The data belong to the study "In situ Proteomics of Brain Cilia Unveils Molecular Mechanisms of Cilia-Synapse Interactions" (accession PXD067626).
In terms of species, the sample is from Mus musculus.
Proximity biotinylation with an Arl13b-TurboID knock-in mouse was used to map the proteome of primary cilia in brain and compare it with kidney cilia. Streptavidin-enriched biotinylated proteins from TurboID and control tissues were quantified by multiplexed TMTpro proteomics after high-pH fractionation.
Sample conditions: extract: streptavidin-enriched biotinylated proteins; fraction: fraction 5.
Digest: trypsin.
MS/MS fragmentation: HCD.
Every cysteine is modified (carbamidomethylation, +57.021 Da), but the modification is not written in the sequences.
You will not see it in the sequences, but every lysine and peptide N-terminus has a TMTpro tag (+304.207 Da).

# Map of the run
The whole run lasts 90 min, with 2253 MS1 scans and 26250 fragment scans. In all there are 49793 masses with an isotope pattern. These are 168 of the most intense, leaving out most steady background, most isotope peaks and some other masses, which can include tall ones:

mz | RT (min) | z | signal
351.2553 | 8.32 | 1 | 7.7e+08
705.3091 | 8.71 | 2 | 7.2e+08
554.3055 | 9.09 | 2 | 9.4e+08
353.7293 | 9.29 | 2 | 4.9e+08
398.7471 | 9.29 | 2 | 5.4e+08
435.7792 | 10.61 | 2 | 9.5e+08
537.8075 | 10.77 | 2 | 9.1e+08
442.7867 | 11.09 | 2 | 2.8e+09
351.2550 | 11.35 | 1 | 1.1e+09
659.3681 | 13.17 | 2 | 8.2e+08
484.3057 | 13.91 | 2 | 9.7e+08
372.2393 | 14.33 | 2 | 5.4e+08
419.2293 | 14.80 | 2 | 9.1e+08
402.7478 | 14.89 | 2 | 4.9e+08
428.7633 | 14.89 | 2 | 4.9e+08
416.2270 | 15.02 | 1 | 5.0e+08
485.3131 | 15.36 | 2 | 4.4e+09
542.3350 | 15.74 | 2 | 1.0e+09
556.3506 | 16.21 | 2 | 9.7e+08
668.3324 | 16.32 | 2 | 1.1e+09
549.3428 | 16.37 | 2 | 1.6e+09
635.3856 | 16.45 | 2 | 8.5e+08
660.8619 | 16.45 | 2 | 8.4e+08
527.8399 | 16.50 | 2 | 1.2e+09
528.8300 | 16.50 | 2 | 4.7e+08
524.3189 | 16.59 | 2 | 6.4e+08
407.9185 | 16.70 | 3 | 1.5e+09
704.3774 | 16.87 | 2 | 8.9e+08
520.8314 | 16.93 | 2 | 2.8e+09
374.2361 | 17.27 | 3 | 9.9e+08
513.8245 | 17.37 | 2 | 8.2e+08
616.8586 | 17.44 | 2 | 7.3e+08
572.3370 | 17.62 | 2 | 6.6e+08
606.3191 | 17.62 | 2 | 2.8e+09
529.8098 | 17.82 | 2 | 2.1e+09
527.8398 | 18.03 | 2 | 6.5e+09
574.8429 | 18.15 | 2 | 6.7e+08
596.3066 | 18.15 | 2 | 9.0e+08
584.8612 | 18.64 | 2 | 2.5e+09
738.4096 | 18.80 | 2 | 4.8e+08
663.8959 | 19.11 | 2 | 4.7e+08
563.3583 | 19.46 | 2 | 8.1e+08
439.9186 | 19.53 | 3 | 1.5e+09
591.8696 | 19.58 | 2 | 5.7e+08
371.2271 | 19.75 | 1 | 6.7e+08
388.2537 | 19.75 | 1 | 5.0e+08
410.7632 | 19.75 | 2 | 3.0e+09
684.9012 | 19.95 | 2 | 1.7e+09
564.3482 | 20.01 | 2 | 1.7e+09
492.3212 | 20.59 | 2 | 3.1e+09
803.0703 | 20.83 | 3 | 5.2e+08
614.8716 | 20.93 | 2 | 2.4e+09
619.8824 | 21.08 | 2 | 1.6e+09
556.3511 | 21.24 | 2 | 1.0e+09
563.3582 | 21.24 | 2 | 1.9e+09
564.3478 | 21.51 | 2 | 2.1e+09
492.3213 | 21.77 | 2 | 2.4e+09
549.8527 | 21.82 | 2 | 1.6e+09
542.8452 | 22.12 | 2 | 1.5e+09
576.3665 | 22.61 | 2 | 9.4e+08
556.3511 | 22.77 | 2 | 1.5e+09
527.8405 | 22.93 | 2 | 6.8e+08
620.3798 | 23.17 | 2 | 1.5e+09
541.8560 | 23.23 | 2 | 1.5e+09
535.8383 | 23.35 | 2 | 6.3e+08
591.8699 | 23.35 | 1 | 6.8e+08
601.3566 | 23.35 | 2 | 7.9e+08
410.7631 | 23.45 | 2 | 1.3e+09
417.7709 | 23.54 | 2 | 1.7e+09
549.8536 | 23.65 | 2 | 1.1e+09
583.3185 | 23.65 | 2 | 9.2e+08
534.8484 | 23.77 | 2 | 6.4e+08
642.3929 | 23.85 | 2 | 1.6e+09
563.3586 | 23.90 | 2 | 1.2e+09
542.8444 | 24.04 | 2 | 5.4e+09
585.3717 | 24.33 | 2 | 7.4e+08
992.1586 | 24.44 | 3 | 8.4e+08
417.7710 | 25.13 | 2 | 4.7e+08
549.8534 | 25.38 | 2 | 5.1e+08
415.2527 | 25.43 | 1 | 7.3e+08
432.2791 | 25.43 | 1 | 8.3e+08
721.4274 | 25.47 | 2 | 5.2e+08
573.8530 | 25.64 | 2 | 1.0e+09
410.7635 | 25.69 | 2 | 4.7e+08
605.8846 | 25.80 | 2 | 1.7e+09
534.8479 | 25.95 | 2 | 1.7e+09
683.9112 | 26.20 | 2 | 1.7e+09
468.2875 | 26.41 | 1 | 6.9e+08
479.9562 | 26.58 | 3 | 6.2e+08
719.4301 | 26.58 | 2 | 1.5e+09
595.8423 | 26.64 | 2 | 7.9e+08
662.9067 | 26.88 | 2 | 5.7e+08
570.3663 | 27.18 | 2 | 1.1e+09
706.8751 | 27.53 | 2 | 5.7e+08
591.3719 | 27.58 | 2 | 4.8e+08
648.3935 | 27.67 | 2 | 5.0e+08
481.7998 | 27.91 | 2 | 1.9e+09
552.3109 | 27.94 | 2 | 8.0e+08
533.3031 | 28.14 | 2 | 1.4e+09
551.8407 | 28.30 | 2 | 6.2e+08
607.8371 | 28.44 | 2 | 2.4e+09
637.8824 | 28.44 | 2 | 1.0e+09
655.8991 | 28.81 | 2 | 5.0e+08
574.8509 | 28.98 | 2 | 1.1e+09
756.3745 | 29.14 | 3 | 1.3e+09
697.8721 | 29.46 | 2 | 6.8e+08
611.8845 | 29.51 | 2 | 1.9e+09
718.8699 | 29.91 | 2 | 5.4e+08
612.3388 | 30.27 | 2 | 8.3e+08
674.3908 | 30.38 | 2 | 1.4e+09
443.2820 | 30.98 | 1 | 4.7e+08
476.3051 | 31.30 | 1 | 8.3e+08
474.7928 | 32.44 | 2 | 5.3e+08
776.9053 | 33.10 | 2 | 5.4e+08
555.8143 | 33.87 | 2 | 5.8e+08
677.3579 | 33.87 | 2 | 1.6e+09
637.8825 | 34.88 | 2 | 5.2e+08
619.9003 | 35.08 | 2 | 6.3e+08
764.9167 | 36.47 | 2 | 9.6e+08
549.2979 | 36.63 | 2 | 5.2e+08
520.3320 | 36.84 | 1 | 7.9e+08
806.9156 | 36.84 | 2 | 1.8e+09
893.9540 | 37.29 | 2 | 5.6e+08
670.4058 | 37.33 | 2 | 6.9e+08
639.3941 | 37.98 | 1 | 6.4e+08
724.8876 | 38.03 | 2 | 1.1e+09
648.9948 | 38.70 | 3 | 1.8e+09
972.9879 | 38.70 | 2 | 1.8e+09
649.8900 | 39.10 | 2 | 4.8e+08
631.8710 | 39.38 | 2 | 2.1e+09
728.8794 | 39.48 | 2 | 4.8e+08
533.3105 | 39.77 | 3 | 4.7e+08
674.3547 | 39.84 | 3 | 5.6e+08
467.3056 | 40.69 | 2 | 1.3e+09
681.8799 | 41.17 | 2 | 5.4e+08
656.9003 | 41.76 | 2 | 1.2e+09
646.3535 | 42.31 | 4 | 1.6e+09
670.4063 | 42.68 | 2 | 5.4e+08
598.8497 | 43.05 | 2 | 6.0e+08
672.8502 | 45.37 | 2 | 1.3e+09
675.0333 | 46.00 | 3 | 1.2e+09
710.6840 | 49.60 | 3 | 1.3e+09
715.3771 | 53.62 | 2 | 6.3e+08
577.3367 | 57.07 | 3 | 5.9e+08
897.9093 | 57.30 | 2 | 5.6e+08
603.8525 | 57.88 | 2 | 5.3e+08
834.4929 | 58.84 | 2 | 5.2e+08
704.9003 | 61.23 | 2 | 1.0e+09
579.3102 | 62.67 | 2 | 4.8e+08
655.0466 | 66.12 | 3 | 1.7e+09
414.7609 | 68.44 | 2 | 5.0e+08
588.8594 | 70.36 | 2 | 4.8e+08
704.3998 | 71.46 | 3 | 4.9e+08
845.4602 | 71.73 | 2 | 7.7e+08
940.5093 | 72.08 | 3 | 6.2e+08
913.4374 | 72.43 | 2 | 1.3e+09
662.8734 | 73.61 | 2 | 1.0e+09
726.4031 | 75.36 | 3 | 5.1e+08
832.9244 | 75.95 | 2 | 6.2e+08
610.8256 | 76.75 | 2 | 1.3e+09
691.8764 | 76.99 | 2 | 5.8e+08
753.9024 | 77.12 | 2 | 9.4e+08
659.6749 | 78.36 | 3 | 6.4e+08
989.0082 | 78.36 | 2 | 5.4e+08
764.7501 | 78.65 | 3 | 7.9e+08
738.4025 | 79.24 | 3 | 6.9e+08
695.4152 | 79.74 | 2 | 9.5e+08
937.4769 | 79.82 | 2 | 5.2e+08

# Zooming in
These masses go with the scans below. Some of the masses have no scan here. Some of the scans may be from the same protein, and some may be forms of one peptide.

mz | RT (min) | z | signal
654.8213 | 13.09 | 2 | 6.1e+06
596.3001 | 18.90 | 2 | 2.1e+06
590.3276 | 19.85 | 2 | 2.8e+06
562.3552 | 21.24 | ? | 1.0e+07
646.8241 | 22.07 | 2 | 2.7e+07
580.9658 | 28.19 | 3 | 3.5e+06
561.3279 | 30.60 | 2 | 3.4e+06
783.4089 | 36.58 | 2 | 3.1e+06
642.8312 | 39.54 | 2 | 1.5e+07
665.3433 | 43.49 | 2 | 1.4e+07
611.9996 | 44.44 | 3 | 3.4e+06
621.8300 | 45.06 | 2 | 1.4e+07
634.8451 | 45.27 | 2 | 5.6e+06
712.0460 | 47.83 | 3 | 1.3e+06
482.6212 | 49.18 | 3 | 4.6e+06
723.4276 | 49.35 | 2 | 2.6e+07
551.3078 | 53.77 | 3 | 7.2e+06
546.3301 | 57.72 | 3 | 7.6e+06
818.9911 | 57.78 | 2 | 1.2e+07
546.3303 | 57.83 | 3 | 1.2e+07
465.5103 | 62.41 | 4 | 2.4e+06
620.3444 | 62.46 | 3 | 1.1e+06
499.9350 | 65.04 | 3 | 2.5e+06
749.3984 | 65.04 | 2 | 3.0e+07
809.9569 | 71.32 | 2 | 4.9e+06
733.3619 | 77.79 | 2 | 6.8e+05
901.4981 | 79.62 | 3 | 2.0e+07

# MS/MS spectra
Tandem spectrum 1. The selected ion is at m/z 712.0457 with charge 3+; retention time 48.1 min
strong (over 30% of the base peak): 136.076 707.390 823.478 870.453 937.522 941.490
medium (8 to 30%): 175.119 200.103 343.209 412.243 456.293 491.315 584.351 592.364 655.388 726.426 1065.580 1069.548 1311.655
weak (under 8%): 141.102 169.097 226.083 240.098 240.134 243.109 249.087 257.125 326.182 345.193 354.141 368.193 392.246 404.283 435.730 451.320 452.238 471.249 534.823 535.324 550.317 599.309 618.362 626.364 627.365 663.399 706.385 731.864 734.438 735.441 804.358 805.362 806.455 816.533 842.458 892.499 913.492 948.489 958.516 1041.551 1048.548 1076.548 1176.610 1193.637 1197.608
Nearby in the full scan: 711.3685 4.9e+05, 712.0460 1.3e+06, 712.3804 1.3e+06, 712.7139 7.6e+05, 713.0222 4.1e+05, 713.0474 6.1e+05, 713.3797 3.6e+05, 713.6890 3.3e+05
First choice: SVTDYAQQNPAAQLPAR
How sure: confident, 99%
Protein: a variant or close relative of Unconventional myosin-VI (Myo6, Q64331)
Peak labels: imm(Y) (136.076), internal PA-CO (141.102), internal PA (169.097), y1+ (175.119), internal AQ (200.103), internal PAA (240.134), internal QN (243.109), internal QQ (257.125), y3-NH3+ (326.182), y3+ (343.209), internal PAAQ (368.193), b1+ (392.246), y8++ (412.243), y4+ (456.293), b2+ (491.315), y5+ (584.351), b3+ (592.364), y6+ (655.388), b4+ (707.390), y7+ (726.426), y8-NH3+ (806.455), y8+ (823.478), a5+ (842.458), b5+ (870.453), a6+ (913.492), y9+ (937.522), b6+ (941.490), a7+ (1041.551), y10-NH3+ (1048.548), y10+ (1065.580), b7+ (1069.548), y11-NH3+ (1176.610), y11+ (1193.637), b8+ (1197.608), b9+ (1311.655)

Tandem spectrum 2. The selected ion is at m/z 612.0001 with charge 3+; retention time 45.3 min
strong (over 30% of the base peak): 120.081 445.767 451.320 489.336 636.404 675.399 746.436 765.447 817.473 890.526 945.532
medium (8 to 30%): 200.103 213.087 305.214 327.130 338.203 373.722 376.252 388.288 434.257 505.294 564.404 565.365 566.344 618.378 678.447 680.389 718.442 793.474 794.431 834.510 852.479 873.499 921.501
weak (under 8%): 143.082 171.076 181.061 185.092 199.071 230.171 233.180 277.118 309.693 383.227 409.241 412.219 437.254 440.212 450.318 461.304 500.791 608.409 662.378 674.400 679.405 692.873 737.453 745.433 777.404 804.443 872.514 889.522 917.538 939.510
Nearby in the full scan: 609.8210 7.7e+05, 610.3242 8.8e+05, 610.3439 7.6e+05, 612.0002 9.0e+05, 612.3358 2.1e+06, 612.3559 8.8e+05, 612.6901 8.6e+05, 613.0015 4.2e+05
First choice: ALFESSTN[+0.9840]NNK
How sure: possible, 40%
Lower-ranked matches: ALFESSTNNN[+0.9840]K - unlikely, 30%; ALFESSTNN[+0.9840]NK - unlikely, 25%
Same sequence; the site is what is uncertain.
Protein: Unconventional myosin-VI (Myo6, Q64331)
Peak labels for the first candidate: imm(F) (120.081), intact tag (305.214), b1+ (376.252), y1+ (451.320), b2+ (489.336), y2+ (565.365), a3+ (608.409), b3+ (636.404), y3-NH3+ (662.378), y3+ (679.405), a4+ (737.453), b4+ (765.447), y4-NH3+ (777.404), y4+ (794.431), b5+ (852.479), b6-H2O+ (921.501), b6+ (939.510)

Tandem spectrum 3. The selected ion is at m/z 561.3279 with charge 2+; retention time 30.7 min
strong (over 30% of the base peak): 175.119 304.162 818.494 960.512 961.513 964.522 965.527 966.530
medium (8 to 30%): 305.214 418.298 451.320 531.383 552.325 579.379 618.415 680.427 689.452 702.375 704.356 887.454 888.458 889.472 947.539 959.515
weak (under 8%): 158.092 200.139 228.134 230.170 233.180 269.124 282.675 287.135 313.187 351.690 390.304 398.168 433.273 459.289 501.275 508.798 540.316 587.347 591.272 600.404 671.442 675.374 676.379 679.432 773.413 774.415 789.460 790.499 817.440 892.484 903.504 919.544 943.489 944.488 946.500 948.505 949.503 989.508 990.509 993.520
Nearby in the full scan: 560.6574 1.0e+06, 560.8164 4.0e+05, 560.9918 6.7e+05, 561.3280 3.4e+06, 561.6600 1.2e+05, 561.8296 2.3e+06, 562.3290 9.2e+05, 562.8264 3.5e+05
First choice: LLSAEER
How sure: confident, 99%
Protein: Septin-5 (Septin5, Q9Z2Q6) (or a close relative)
Peak labels: y1-NH3+ (158.092), y1+ (175.119), y2-NH3+ (287.135), y2+ (304.162), intact tag (305.214), a1+ (390.304), b1+ (418.298), b2+ (531.383), precursor-H2O++ (552.325), y5+ (591.272), b3-H2O+ (600.404), b3+ (618.415), b4-H2O+ (671.442), b4+ (689.452), y6+ (704.356), a5+ (790.499), b5+ (818.494), a6+ (919.544), b6+ (947.539)

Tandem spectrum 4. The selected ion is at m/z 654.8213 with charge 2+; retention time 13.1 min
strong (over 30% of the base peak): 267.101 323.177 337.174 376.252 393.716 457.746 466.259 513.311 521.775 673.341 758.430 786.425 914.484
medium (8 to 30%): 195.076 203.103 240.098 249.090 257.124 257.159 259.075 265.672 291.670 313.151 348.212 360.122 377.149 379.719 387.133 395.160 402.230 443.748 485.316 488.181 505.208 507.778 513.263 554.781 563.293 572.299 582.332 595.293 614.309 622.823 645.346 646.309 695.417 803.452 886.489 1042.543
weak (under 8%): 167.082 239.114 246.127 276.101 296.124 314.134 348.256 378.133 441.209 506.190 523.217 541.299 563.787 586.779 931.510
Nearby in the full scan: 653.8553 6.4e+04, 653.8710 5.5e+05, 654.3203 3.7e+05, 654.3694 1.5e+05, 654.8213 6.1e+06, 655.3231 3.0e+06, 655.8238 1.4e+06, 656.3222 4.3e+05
First choice: AHCIQQM[+15.9949]T
How sure: confident, 99%
Protein: Septin-5 (Septin5, Q9Z2Q6)
Peak labels: y2-CH4SO+ (203.103), y2-H2O+ (249.090), internal QQ (257.124), y2+ (267.101), internal QM[+15.9949] (276.101), a1+ (348.256), b1+ (376.252), y3-H2O+ (377.149), y3-NH3+ (378.133), b4++ (393.716), y3+ (395.160), b5++ (457.746), a2+ (485.316), y4-H2O+ (505.208), y4-NH3+ (506.190), b6-NH3++ (513.263), b2+ (513.311), b6++ (521.775), y4+ (523.217), b7-NH3++ (586.779), b7++ (595.293), precursor-CH4SO++ (622.823), a3+ (645.346), precursor-NH3++ (646.309), b3+ (673.341), a4+ (758.430), b4+ (786.425), a5+ (886.489), b5+ (914.484), b6+ (1042.543)

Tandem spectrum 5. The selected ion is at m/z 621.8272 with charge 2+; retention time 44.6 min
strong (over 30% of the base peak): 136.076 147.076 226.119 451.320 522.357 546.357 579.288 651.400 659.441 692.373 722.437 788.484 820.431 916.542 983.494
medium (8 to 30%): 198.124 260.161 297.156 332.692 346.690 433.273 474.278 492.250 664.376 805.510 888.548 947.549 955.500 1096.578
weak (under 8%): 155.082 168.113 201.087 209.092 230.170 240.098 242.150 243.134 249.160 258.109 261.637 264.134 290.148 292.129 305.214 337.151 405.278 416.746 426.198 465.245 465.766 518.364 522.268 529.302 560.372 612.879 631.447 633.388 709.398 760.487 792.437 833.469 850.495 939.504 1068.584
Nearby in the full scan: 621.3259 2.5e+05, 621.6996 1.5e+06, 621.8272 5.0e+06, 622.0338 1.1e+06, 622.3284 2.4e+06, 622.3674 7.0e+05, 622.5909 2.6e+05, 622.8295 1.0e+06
First choice: CGGIQYLQ
How sure: confident, 99%
Protein: Unconventional myosin-VI (Myo6, Q64331)
Peak labels: imm(Y) (136.076), y1+ (147.076), y2-H2O+ (242.150), y2-NH3+ (243.134), y2+ (260.161), intact tag (305.214), b1+ (465.245), b2+ (522.268), b3+ (579.288), a4+ (664.376), b4+ (692.373), a5+ (792.437), b5+ (820.431), a6+ (955.500), b6+ (983.494), a7+ (1068.584), b7+ (1096.578)

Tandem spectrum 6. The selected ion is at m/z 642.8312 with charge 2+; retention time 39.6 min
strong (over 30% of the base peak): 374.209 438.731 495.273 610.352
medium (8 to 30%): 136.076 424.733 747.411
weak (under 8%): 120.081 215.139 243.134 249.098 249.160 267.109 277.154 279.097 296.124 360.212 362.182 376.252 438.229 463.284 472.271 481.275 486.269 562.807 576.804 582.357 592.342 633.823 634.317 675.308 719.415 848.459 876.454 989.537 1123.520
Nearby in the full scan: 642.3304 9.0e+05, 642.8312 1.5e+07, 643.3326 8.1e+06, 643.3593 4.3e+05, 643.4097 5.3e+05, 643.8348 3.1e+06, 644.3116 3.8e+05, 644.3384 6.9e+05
First choice: ASFHELYN
How sure: confident, 99%
Protein: Unconventional myosin-VI (Myo6, Q64331)
Peak labels: imm(F) (120.081), imm(Y) (136.076), internal EL-CO (215.139), internal EL (243.134), internal HE-H2O (249.098), internal LY-CO (249.160), internal HE (267.109), internal LY (277.154), y2-NH3+ (279.097), y2+ (296.124), b4++ (374.209), b1+ (376.252), b5++ (438.731), b2+ (463.284), b6-H2O++ (486.269), b6++ (495.273), b7++ (576.804), a3+ (582.357), b3-H2O+ (592.342), b3+ (610.352), precursor-H2O++ (633.823), precursor-NH3++ (634.317), y5+ (675.308), a4+ (719.415), b4+ (747.411), a5+ (848.459), b5+ (876.454), b6+ (989.537)

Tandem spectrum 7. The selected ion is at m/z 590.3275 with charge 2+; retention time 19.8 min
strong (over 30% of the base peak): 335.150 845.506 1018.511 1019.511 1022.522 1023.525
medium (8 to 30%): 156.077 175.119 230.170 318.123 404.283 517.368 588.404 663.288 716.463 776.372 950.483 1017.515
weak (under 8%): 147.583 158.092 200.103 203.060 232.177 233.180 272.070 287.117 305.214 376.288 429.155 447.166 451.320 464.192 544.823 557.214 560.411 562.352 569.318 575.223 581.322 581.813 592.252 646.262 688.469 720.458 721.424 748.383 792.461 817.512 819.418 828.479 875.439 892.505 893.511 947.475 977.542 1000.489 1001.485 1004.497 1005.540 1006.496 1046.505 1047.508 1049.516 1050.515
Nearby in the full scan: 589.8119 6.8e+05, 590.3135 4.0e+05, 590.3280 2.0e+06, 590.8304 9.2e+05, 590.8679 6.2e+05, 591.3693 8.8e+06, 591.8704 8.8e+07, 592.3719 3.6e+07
First choice: VLAQECR
How sure: confident, 99%
Protein: Unconventional myosin-VI (Myo6, Q64331)
Peak labels: y1-NH3+ (158.092), y1+ (175.119), intact tag (305.214), y2-NH3+ (318.123), y2+ (335.150), a1+ (376.288), b1+ (404.283), y3-NH3+ (447.166), y3+ (464.192), b2+ (517.368), a3+ (560.411), y4-NH3+ (575.223), precursor-H2O++ (581.322), precursor-NH3++ (581.813), b3+ (588.404), y4+ (592.252), y5-NH3+ (646.262), y5+ (663.288), a4+ (688.469), b4+ (716.463), y6+ (776.372), a5+ (817.512), b5-NH3+ (828.479), b5+ (845.506), a6+ (977.542), b6+ (1005.540)

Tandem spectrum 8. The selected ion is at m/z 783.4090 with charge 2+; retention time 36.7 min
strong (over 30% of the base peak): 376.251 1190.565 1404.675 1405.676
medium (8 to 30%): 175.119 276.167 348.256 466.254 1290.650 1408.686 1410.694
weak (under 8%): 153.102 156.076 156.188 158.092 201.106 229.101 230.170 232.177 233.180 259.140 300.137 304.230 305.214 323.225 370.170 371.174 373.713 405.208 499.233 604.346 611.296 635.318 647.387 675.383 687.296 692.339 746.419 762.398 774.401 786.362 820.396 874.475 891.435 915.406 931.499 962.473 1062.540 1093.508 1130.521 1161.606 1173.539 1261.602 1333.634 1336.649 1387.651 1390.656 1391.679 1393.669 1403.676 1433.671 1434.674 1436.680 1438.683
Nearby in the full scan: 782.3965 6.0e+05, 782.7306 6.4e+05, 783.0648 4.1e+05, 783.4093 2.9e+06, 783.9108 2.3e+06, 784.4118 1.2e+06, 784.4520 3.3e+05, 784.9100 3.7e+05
First choice: APMAAQGMVETR
How sure: confident, 99%
Protein: Guanine nucleotide-binding protein subunit alpha-13 (Gna13, P27601)
Peak labels: y1-NH3+ (158.092), y1+ (175.119), internal PM-CO (201.106), internal PM (229.101), y2-NH3+ (259.140), y2+ (276.167), internal PMA (300.137), intact tag (305.214), a1+ (348.256), internal PMAA (371.174), b1+ (376.251), y3+ (405.208), internal PMAAQ (499.233), b3+ (604.346), y5+ (635.318), a4+ (647.387), b4+ (675.383), y6+ (692.339), b5+ (746.419), precursor-H2O++ (774.401), y7+ (820.396), b6+ (874.475), y8+ (891.435), b7+ (931.499), y9+ (962.473), b8+ (1062.540), y10+ (1093.508), b9+ (1161.606), y11-NH3+ (1173.539), y11+ (1190.565), b10+ (1290.650)

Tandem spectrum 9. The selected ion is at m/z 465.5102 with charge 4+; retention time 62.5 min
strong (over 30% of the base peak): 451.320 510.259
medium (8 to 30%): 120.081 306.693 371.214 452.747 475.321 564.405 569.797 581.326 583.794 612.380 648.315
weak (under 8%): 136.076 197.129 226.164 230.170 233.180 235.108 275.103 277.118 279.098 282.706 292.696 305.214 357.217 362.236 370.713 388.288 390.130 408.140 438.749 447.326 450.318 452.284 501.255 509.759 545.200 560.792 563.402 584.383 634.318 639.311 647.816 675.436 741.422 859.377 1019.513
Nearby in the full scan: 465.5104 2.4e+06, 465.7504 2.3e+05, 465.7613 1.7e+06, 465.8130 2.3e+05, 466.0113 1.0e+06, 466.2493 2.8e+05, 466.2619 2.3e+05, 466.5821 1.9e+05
First choice: GIHEYDFEIK
How sure: confident, 99%
Protein: Guanine nucleotide-binding protein subunit alpha-13 (Gna13, P27601)
Peak labels: imm(F) (120.081), imm(Y) (136.076), y1++ (226.164), internal FE (277.118), internal YD (279.098), y2++ (282.706), intact tag (305.214), b3++ (306.693), b1+ (362.236), b4++ (371.214), internal EYD-H2O (390.130), internal EYD (408.140), a2+ (447.326), y1+ (451.320), b5++ (452.747), b2+ (475.321), b6-H2O++ (501.255), b6++ (510.259), internal HEYD (545.200), y2+ (564.405), b7++ (583.794), a3+ (584.383), b3+ (612.380), b8-H2O++ (639.311), b8++ (648.315), y3-H2O+ (675.436), b4+ (741.422), b6+ (1019.513)

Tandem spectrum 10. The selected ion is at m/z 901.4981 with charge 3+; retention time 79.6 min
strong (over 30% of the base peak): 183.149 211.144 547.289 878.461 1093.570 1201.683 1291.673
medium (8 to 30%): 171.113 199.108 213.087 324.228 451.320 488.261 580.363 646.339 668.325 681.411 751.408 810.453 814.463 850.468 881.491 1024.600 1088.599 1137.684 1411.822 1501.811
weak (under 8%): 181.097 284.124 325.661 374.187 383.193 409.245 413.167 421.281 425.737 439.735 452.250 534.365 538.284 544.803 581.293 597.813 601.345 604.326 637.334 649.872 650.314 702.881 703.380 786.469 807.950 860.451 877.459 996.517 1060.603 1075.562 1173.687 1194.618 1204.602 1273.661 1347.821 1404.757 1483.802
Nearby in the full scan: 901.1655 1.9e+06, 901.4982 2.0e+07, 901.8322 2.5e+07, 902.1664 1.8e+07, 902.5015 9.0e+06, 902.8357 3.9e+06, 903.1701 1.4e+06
First choice: M[+15.9949]ESPIPILPLPTPDAETEK
How sure: confident, 99%
Protein: Septin-5 (Septin5, Q9Z2Q6)
Peak labels: internal PT-CO (171.113), internal PT-H2O (181.097), internal PI-CO (183.149), internal PT (199.108), internal PI (211.144), internal PD (213.087), internal PDA (284.124), internal IPI (324.228), internal PLPT (409.245), internal PDAE (413.167), internal PIPI (421.281), y1+ (451.320), b1+ (452.250), internal PIPIL (534.365), y7-H2O++ (538.284), y7++ (547.289), y2+ (580.363), b2+ (581.293), y8++ (597.813), b3-CH4SO+ (604.326), y9-H2O++ (637.334), y9++ (646.339), b3-H2O+ (650.314), b3+ (668.325), y3+ (681.411), y10++ (702.881), y10++ isotope (703.380), y11++ (751.408), y12++ (807.950), y4+ (810.453), b5-CH4SO+ (814.463), a5+ (850.468), b5-H2O+ (860.451), b5+ (878.461), y5+ (881.491), y6+ (996.517), b7-CH4SO+ (1024.600), a7+ (1060.603), y7-H2O+ (1075.562), b7+ (1088.599), y7+ (1093.570), b8-CH4SO+ (1137.684), a8+ (1173.687), y8+ (1194.618), b8+ (1201.683), y9-H2O+ (1273.661), y9+ (1291.673), b10-CH4SO+ (1347.821), y10+ (1404.757), b10+ (1411.822), y11-H2O+ (1483.802), y11+ (1501.811)

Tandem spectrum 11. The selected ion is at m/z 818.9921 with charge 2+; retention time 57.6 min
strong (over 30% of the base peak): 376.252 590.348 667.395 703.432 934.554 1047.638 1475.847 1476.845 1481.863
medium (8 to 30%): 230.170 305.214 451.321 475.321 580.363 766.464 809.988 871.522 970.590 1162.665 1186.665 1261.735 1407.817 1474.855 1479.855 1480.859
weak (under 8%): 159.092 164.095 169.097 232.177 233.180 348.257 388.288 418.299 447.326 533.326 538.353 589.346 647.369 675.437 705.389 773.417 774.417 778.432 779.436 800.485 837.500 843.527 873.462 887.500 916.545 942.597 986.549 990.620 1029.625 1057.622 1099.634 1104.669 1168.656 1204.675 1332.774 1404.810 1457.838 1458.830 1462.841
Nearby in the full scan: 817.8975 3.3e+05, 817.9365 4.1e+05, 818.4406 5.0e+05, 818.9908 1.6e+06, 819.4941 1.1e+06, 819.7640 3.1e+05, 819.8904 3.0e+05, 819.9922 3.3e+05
First choice: IDNPELISK
How sure: probable, 90%
Protein: Endoplasmic reticulum membrane adapter protein XK (Xk, Q9QXY7)
Peak labels: intact tag (305.214), b1+ (418.299), y1+ (451.321), b2+ (533.326), y2+ (538.353), b3+ (647.369), precursor-H2O++ (809.988), b5+ (873.462), b6+ (986.549), y6+ (990.620), b7+ (1099.634), y7+ (1104.669), b8-H2O+ (1168.656), b8+ (1186.665)

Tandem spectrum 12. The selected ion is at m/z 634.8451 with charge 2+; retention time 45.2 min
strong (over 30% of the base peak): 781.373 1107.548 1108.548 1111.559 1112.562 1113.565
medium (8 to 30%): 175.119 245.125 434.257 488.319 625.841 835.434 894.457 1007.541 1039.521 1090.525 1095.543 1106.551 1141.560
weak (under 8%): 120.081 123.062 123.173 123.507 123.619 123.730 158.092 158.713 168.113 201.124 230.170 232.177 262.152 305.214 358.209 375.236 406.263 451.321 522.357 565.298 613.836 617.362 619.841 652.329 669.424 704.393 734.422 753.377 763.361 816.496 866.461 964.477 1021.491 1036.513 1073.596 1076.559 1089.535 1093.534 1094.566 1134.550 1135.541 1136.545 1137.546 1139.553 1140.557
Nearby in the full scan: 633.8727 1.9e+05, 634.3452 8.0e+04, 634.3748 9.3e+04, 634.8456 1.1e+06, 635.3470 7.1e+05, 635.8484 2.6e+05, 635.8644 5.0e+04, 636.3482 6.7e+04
First choice: EMSEILSR
How sure: confident, 99%
Protein: a variant or close relative of Unconventional myosin-VI (Myo6, Q64331)
Peak labels: y1-NH3+ (158.092), y1+ (175.119), y2-NH3+ (245.125), y2+ (262.152), intact tag (305.214), y3-NH3+ (358.209), y3+ (375.236), a1+ (406.263), b1+ (434.257), y4+ (488.319), b2+ (565.298), y5+ (617.362), precursor-H2O++ (625.841), b3+ (652.329), y6+ (704.393), a4+ (753.377), b4-H2O+ (763.361), b4+ (781.373), y7+ (835.434), a5+ (866.461), b5+ (894.457), b6+ (1007.541), b7-H2O+ (1076.559), b7+ (1094.566)

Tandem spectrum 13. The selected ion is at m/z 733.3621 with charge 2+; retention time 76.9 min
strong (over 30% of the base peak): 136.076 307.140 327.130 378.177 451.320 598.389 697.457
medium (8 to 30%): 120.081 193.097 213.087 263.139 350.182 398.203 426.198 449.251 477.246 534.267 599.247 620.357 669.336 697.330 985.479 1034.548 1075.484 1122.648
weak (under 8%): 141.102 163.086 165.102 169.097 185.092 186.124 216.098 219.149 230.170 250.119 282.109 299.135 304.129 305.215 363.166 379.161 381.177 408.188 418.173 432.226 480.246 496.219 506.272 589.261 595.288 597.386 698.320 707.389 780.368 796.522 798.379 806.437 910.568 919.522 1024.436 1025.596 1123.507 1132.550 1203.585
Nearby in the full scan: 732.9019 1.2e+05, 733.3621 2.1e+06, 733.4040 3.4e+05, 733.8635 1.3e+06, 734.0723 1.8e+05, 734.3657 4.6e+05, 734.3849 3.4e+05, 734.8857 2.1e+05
First choice: SVTDYDFAPF
How sure: possible, 45%
Protein: Unconventional myosin-VI (Myo6, Q64331), if the peptide is right
Peak labels: imm(F) (120.081), imm(Y) (136.076), y2+ (263.139), intact tag (305.215), b4+ (707.389), b6+ (985.479), b7+ (1132.550), b8+ (1203.585)

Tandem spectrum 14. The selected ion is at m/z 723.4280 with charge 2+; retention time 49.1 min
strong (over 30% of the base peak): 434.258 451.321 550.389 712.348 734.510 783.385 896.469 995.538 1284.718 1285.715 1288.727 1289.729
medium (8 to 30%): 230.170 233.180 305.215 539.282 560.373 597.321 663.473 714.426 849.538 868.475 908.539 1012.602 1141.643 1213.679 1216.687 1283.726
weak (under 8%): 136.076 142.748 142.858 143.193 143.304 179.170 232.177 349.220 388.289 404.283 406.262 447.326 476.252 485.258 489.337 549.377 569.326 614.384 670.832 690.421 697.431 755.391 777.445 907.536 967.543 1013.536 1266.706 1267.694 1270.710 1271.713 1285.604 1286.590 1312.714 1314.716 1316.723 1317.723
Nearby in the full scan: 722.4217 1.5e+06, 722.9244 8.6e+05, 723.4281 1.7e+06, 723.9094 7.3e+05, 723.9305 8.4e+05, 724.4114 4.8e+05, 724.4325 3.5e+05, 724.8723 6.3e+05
First choice: EYDALVK
How sure: confident, 99%
Protein: Unconventional myosin-VI (Myo6, Q64331)
Peak labels: imm(Y) (136.076), intact tag (305.215), a1+ (406.262), b1+ (434.258), y1+ (451.321), y2+ (550.389), a2+ (569.326), b2+ (597.321), y3+ (663.473), b3+ (712.348), precursor-H2O++ (714.426), y4+ (734.510), a4+ (755.391), b4+ (783.385), y5+ (849.538), a5+ (868.475), b5+ (896.469), a6+ (967.543), b6+ (995.538), y6+ (1012.602)

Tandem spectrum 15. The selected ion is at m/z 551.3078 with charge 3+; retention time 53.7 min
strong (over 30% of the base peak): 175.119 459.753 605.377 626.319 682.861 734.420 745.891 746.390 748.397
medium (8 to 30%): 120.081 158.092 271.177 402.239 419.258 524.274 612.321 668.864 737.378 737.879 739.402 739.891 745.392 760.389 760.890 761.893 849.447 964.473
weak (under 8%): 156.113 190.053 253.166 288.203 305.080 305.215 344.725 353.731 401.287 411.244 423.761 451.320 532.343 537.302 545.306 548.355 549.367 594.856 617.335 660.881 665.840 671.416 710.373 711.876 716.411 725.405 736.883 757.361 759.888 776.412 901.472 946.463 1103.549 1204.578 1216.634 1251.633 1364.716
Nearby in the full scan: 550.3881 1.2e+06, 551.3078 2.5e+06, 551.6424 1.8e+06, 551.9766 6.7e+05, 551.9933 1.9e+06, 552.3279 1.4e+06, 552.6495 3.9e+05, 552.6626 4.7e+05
First choice: NLRDDEGFIIR
How sure: confident, 99%
Protein: Unconventional myosin-VI (Myo6, Q64331)
Peak labels: imm(F) (120.081), y1-NH3+ (158.092), y1+ (175.119), y2-NH3+ (271.177), y2+ (288.203), intact tag (305.215), b3++ (344.725), y3+ (401.287), b4++ (402.239), b1+ (419.258), b5++ (459.753), b6++ (524.274), b2+ (532.343), precursor-H2O+++ (545.306), y4+ (548.355), y5+ (605.377), y10++ (617.335), b8++ (626.319), b3-NH3+ (671.416), b9++ (682.861), y6-H2O+ (716.411), y6+ (734.420), b10++ (739.402), y7+ (849.447), b5-NH3+ (901.472), y8-H2O+ (946.463), y8+ (964.473), y9-NH3+ (1103.549), y10-NH3+ (1216.634), b8+ (1251.633), b9+ (1364.716)

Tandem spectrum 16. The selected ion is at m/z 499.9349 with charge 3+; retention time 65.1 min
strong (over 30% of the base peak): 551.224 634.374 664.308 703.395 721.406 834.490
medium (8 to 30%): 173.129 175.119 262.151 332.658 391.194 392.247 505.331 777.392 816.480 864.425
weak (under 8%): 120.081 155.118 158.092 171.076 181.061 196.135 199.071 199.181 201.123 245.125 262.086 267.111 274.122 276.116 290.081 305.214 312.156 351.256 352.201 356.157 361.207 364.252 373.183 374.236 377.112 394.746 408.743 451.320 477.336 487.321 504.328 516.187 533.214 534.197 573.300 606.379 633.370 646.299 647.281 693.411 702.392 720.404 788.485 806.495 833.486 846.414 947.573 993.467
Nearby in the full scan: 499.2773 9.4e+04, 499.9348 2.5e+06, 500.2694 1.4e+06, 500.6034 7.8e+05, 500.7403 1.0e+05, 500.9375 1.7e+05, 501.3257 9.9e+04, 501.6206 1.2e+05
First choice: SLESLICESR
How sure: confident, 99%
Protein: Unconventional myosin-VI (Myo6, Q64331)
Peak labels: y1-NH3+ (158.092), internal SL-CO (173.129), y1+ (175.119), internal SL (201.123), y2-NH3+ (245.125), internal CE-CO (262.086), y2+ (262.151), y4-H2O++ (267.111), internal IC (274.122), y4++ (276.116), internal CE (290.081), intact tag (305.214), y5++ (332.658), a1+ (364.252), y3-H2O+ (373.183), internal CES (377.112), y3+ (391.194), b1+ (392.247), a2+ (477.336), b2-H2O+ (487.321), b2+ (505.331), y4-H2O+ (533.214), y4-NH3+ (534.197), y4+ (551.224), a3+ (606.379), b3+ (634.374), y5-H2O+ (646.299), y5-NH3+ (647.281), y5+ (664.308), a4+ (693.411), b4-H2O+ (703.395), b4+ (721.406), y6+ (777.392), a5+ (806.495), b5-H2O+ (816.480), b5+ (834.490), y7-H2O+ (846.414), y7+ (864.425), b6+ (947.573), y8+ (993.467)

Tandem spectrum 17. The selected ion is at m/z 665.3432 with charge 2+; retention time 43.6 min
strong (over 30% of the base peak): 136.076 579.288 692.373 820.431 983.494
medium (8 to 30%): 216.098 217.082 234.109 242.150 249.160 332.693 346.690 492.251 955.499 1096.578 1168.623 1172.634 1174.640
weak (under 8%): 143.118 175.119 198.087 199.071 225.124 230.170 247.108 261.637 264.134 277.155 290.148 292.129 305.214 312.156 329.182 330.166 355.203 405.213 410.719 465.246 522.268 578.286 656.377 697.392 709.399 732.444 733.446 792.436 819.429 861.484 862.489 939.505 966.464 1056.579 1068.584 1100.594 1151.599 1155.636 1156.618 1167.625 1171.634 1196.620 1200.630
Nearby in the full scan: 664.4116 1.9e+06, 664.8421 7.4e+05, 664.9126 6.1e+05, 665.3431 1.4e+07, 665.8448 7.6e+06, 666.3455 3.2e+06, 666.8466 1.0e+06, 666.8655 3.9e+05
Compared with scan 5, the neutral mass is about 87.03 Da heavier. Recurring here: scan 5's b1+, b2+, b3+, b4+, b5+, b6+ and b7+. Moved by the same mass: that scan's y1+ to 234.109 (y2+ here).
First choice: CGGIQYLQS
How sure: confident, 99%
Protein: Unconventional myosin-VI (Myo6, Q64331)
Peak labels: imm(Y) (136.076), y2-H2O+ (216.098), y2-NH3+ (217.082), y2+ (234.109), internal IQ (242.150), internal YL-CO (249.160), internal QY-CO (264.134), internal YL (277.155), internal QY (292.129), intact tag (305.214), y3-H2O+ (329.182), y3-NH3+ (330.166), internal IQY (405.213), b1+ (465.246), b2+ (522.268), b3+ (579.288), b4+ (692.373), a5+ (792.436), b5+ (820.431), a6+ (955.499), b6-NH3+ (966.464), b6+ (983.494), a7+ (1068.584), b7+ (1096.578)

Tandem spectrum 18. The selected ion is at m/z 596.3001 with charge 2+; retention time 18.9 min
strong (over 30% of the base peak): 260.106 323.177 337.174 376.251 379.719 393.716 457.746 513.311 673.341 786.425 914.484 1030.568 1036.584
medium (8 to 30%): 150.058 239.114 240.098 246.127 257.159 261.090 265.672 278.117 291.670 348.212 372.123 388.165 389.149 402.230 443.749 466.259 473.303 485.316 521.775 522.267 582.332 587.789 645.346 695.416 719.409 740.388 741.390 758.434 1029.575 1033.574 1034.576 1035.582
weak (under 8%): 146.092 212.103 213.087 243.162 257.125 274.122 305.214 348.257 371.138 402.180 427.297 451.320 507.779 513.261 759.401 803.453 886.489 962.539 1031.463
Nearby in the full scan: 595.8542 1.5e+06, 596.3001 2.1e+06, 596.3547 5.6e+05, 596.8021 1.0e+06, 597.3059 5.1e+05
Compared with scan 4, this peptide measures about 117.04 Da lighter. The peaks in common include that scan's b1+, b2+, b3+, b4+, b4++, b5+, b5++ and b6++. Shifted by that mass: scan 4's y2+ to 150.058 (y1+ here), y3+ to 278.117 (y2+ here).
First choice: AHCIQQM
How sure: confident, 99%
Protein: Septin-5 (Septin5, Q9Z2Q6)
Peak labels: y1+ (150.058), internal CI-CO (246.127), internal QQ (257.125), y2-H2O+ (260.106), y2-NH3+ (261.090), internal CI (274.122), y2+ (278.117), intact tag (305.214), a1+ (348.257), b1+ (376.251), y3-H2O+ (388.165), y3-NH3+ (389.149), b4++ (393.716), internal CIQ (402.180), b5++ (457.746), a2+ (485.316), b6-NH3++ (513.261), b2+ (513.311), b6++ (521.775), precursor-NH3++ (587.789), a3+ (645.346), b3+ (673.341), a4+ (758.434), b4+ (786.425), a5+ (886.489), b5+ (914.484)

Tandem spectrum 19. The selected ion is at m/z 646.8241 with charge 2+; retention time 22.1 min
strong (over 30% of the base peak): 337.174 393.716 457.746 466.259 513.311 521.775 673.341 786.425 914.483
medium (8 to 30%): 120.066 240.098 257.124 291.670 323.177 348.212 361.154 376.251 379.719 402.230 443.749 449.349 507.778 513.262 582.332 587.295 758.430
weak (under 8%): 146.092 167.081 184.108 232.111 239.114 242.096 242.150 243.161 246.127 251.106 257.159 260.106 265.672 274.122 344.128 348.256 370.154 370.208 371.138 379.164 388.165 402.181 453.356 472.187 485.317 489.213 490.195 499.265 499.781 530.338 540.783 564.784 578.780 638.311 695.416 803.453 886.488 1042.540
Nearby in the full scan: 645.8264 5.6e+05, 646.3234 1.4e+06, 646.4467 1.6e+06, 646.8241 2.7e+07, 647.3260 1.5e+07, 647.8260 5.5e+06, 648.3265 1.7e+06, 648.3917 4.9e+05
Compared with scan 4, the neutral mass is about 15.99 Da lighter. The peaks in common include that scan's b2+, b3+, b4+, b4++, b5+, b5++, b6+ and b6++. Moved by the same mass, divided by the ion's charge: that scan's b7++ to 587.295, y2+ to 251.106, y3+ to 379.164.
First choice: AHCIQQMT
How sure: confident, 99%
Protein: Septin-5 (Septin5, Q9Z2Q6)
Peak labels: y1+ (120.066), internal QM-CO (232.111), internal IQ (242.150), internal CI-CO (246.127), y2+ (251.106), internal QQ (257.124), internal QM (260.106), internal CI (274.122), a1+ (348.256), y3-H2O+ (361.154), internal IQQ (370.208), b1+ (376.251), y3+ (379.164), internal QQM (388.165), b4++ (393.716), internal CIQ (402.181), b5++ (457.746), a2+ (485.317), y4-H2O+ (489.213), y4-NH3+ (490.195), b6-NH3++ (513.262), b2+ (513.311), b6++ (521.775), b7-NH3++ (578.780), b7++ (587.295), precursor-NH3++ (638.311), b3+ (673.341), a4+ (758.430), b4+ (786.425), a5+ (886.488), b5+ (914.483), b6+ (1042.540)

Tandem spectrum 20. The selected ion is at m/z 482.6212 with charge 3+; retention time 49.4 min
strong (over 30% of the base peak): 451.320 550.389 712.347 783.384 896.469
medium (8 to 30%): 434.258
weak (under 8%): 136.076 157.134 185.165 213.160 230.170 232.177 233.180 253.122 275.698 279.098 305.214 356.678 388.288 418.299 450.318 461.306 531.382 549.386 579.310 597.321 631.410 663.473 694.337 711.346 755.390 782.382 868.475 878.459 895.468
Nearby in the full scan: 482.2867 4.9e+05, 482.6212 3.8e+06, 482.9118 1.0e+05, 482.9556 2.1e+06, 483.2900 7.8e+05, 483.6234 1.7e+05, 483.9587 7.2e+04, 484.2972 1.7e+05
Same neutral mass as scan 14, at another charge and at about the same time. Recurring here: that scan's b1+, b2+, b3+, b4+, b5+, y1+, y2+ and y3+.
First choice: EYDALVK
How sure: confident, 99%
Protein: Unconventional myosin-VI (Myo6, Q64331)
Peak labels: imm(Y) (136.076), internal LV-CO (185.165), internal LV (213.160), y2++ (275.698), internal YD (279.098), intact tag (305.214), b1+ (434.258), y1+ (451.320), y2+ (550.389), b2-H2O+ (579.310), b2+ (597.321), y3+ (663.473), b3-H2O+ (694.337), b3+ (712.347), a4+ (755.390), b4+ (783.384), a5+ (868.475), b5-H2O+ (878.459), b5+ (896.469)

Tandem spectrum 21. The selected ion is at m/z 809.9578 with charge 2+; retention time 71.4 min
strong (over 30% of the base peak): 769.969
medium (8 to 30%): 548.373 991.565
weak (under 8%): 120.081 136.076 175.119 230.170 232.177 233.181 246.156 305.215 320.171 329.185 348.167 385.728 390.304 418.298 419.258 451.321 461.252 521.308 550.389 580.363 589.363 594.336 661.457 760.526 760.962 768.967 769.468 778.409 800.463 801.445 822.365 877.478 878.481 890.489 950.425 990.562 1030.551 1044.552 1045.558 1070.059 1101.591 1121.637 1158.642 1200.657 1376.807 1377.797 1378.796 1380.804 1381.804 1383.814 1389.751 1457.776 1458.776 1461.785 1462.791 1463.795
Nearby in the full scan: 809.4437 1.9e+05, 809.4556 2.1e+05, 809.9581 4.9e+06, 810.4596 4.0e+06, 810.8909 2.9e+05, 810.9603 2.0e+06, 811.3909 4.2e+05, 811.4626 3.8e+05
First choice: NVATEALGALEAR
How sure: probable, 90%
Protein: Receptor expression-enhancing protein 6 (Reep6, Q9JM62)
Peak labels: y1+ (175.119), y2+ (246.156), intact tag (305.215), b1+ (419.258), b3+ (589.363), y8+ (800.463), precursor-NH3++ (801.445), b6+ (890.489), y10+ (1030.551), y11+ (1101.591), y12+ (1200.657)

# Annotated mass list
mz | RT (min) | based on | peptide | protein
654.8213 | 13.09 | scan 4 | AHCIQQM[+15.9949]T | Septin5
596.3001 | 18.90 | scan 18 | AHCIQQM | Septin5
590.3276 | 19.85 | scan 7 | VLAQECR | Myo6
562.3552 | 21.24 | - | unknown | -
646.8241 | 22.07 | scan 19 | AHCIQQMT | Septin5
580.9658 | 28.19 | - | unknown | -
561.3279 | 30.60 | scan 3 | LLSAEER | Septin5 (or a close relative)
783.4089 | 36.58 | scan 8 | APMAAQGMVETR | Gna13
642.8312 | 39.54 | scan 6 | ASFHELYN | Myo6
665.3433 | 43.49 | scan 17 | CGGIQYLQS | Myo6
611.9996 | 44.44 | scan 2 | ALFESSTN[+0.9840]NNK (site uncertain) | Myo6
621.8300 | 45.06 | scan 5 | CGGIQYLQ | Myo6
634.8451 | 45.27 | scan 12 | EMSEILSR | a variant or close relative of Myo6
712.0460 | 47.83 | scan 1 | SVTDYAQQNPAAQLPAR | a variant or close relative of Myo6
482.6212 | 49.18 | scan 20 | EYDALVK | Myo6
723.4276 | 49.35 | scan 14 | EYDALVK | Myo6
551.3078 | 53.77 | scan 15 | NLRDDEGFIIR | Myo6
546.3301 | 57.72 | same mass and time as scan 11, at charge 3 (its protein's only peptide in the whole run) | IDNPELISK | Xk (rests on one peptide)
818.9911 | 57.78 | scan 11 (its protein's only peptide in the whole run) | IDNPELISK | Xk (rests on one peptide)
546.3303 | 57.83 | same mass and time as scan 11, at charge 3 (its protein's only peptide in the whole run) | IDNPELISK | Xk (rests on one peptide)
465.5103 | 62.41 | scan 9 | GIHEYDFEIK | Gna13
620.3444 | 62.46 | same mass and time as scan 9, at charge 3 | GIHEYDFEIK | Gna13
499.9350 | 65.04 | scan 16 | SLESLICESR | Myo6
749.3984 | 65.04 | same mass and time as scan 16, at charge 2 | SLESLICESR | Myo6
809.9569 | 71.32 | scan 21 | NVATEALGALEAR | Reep6
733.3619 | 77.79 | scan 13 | SVTDYDFAPF (only a guess) | Myo6, if the peptide is right
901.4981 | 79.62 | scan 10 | M[+15.9949]ESPIPILPLPTPDAETEK | Septin5

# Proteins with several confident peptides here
- Scans 1, 2, 5, 6, 7, 12, 14, 15, 16, 17 and 20: 10 peptides of Unconventional myosin-VI (Myo6, Q64331) or of its close relatives. Scan 13 may belong here too.
- Scans 3, 4, 10, 18 and 19: 4 peptides of Septin-5 (Septin5, Q9Z2Q6). These scans cover residues 75-81, 309-316 and 325-343 of its 369 residues. 1 of the peptides could also come from a close relative.
- Scans 8 and 9: 2 peptides of Guanine nucleotide-binding protein subunit alpha-13 (Gna13, P27601). These scans cover residues 129-140 and 205-214 of its 377 residues.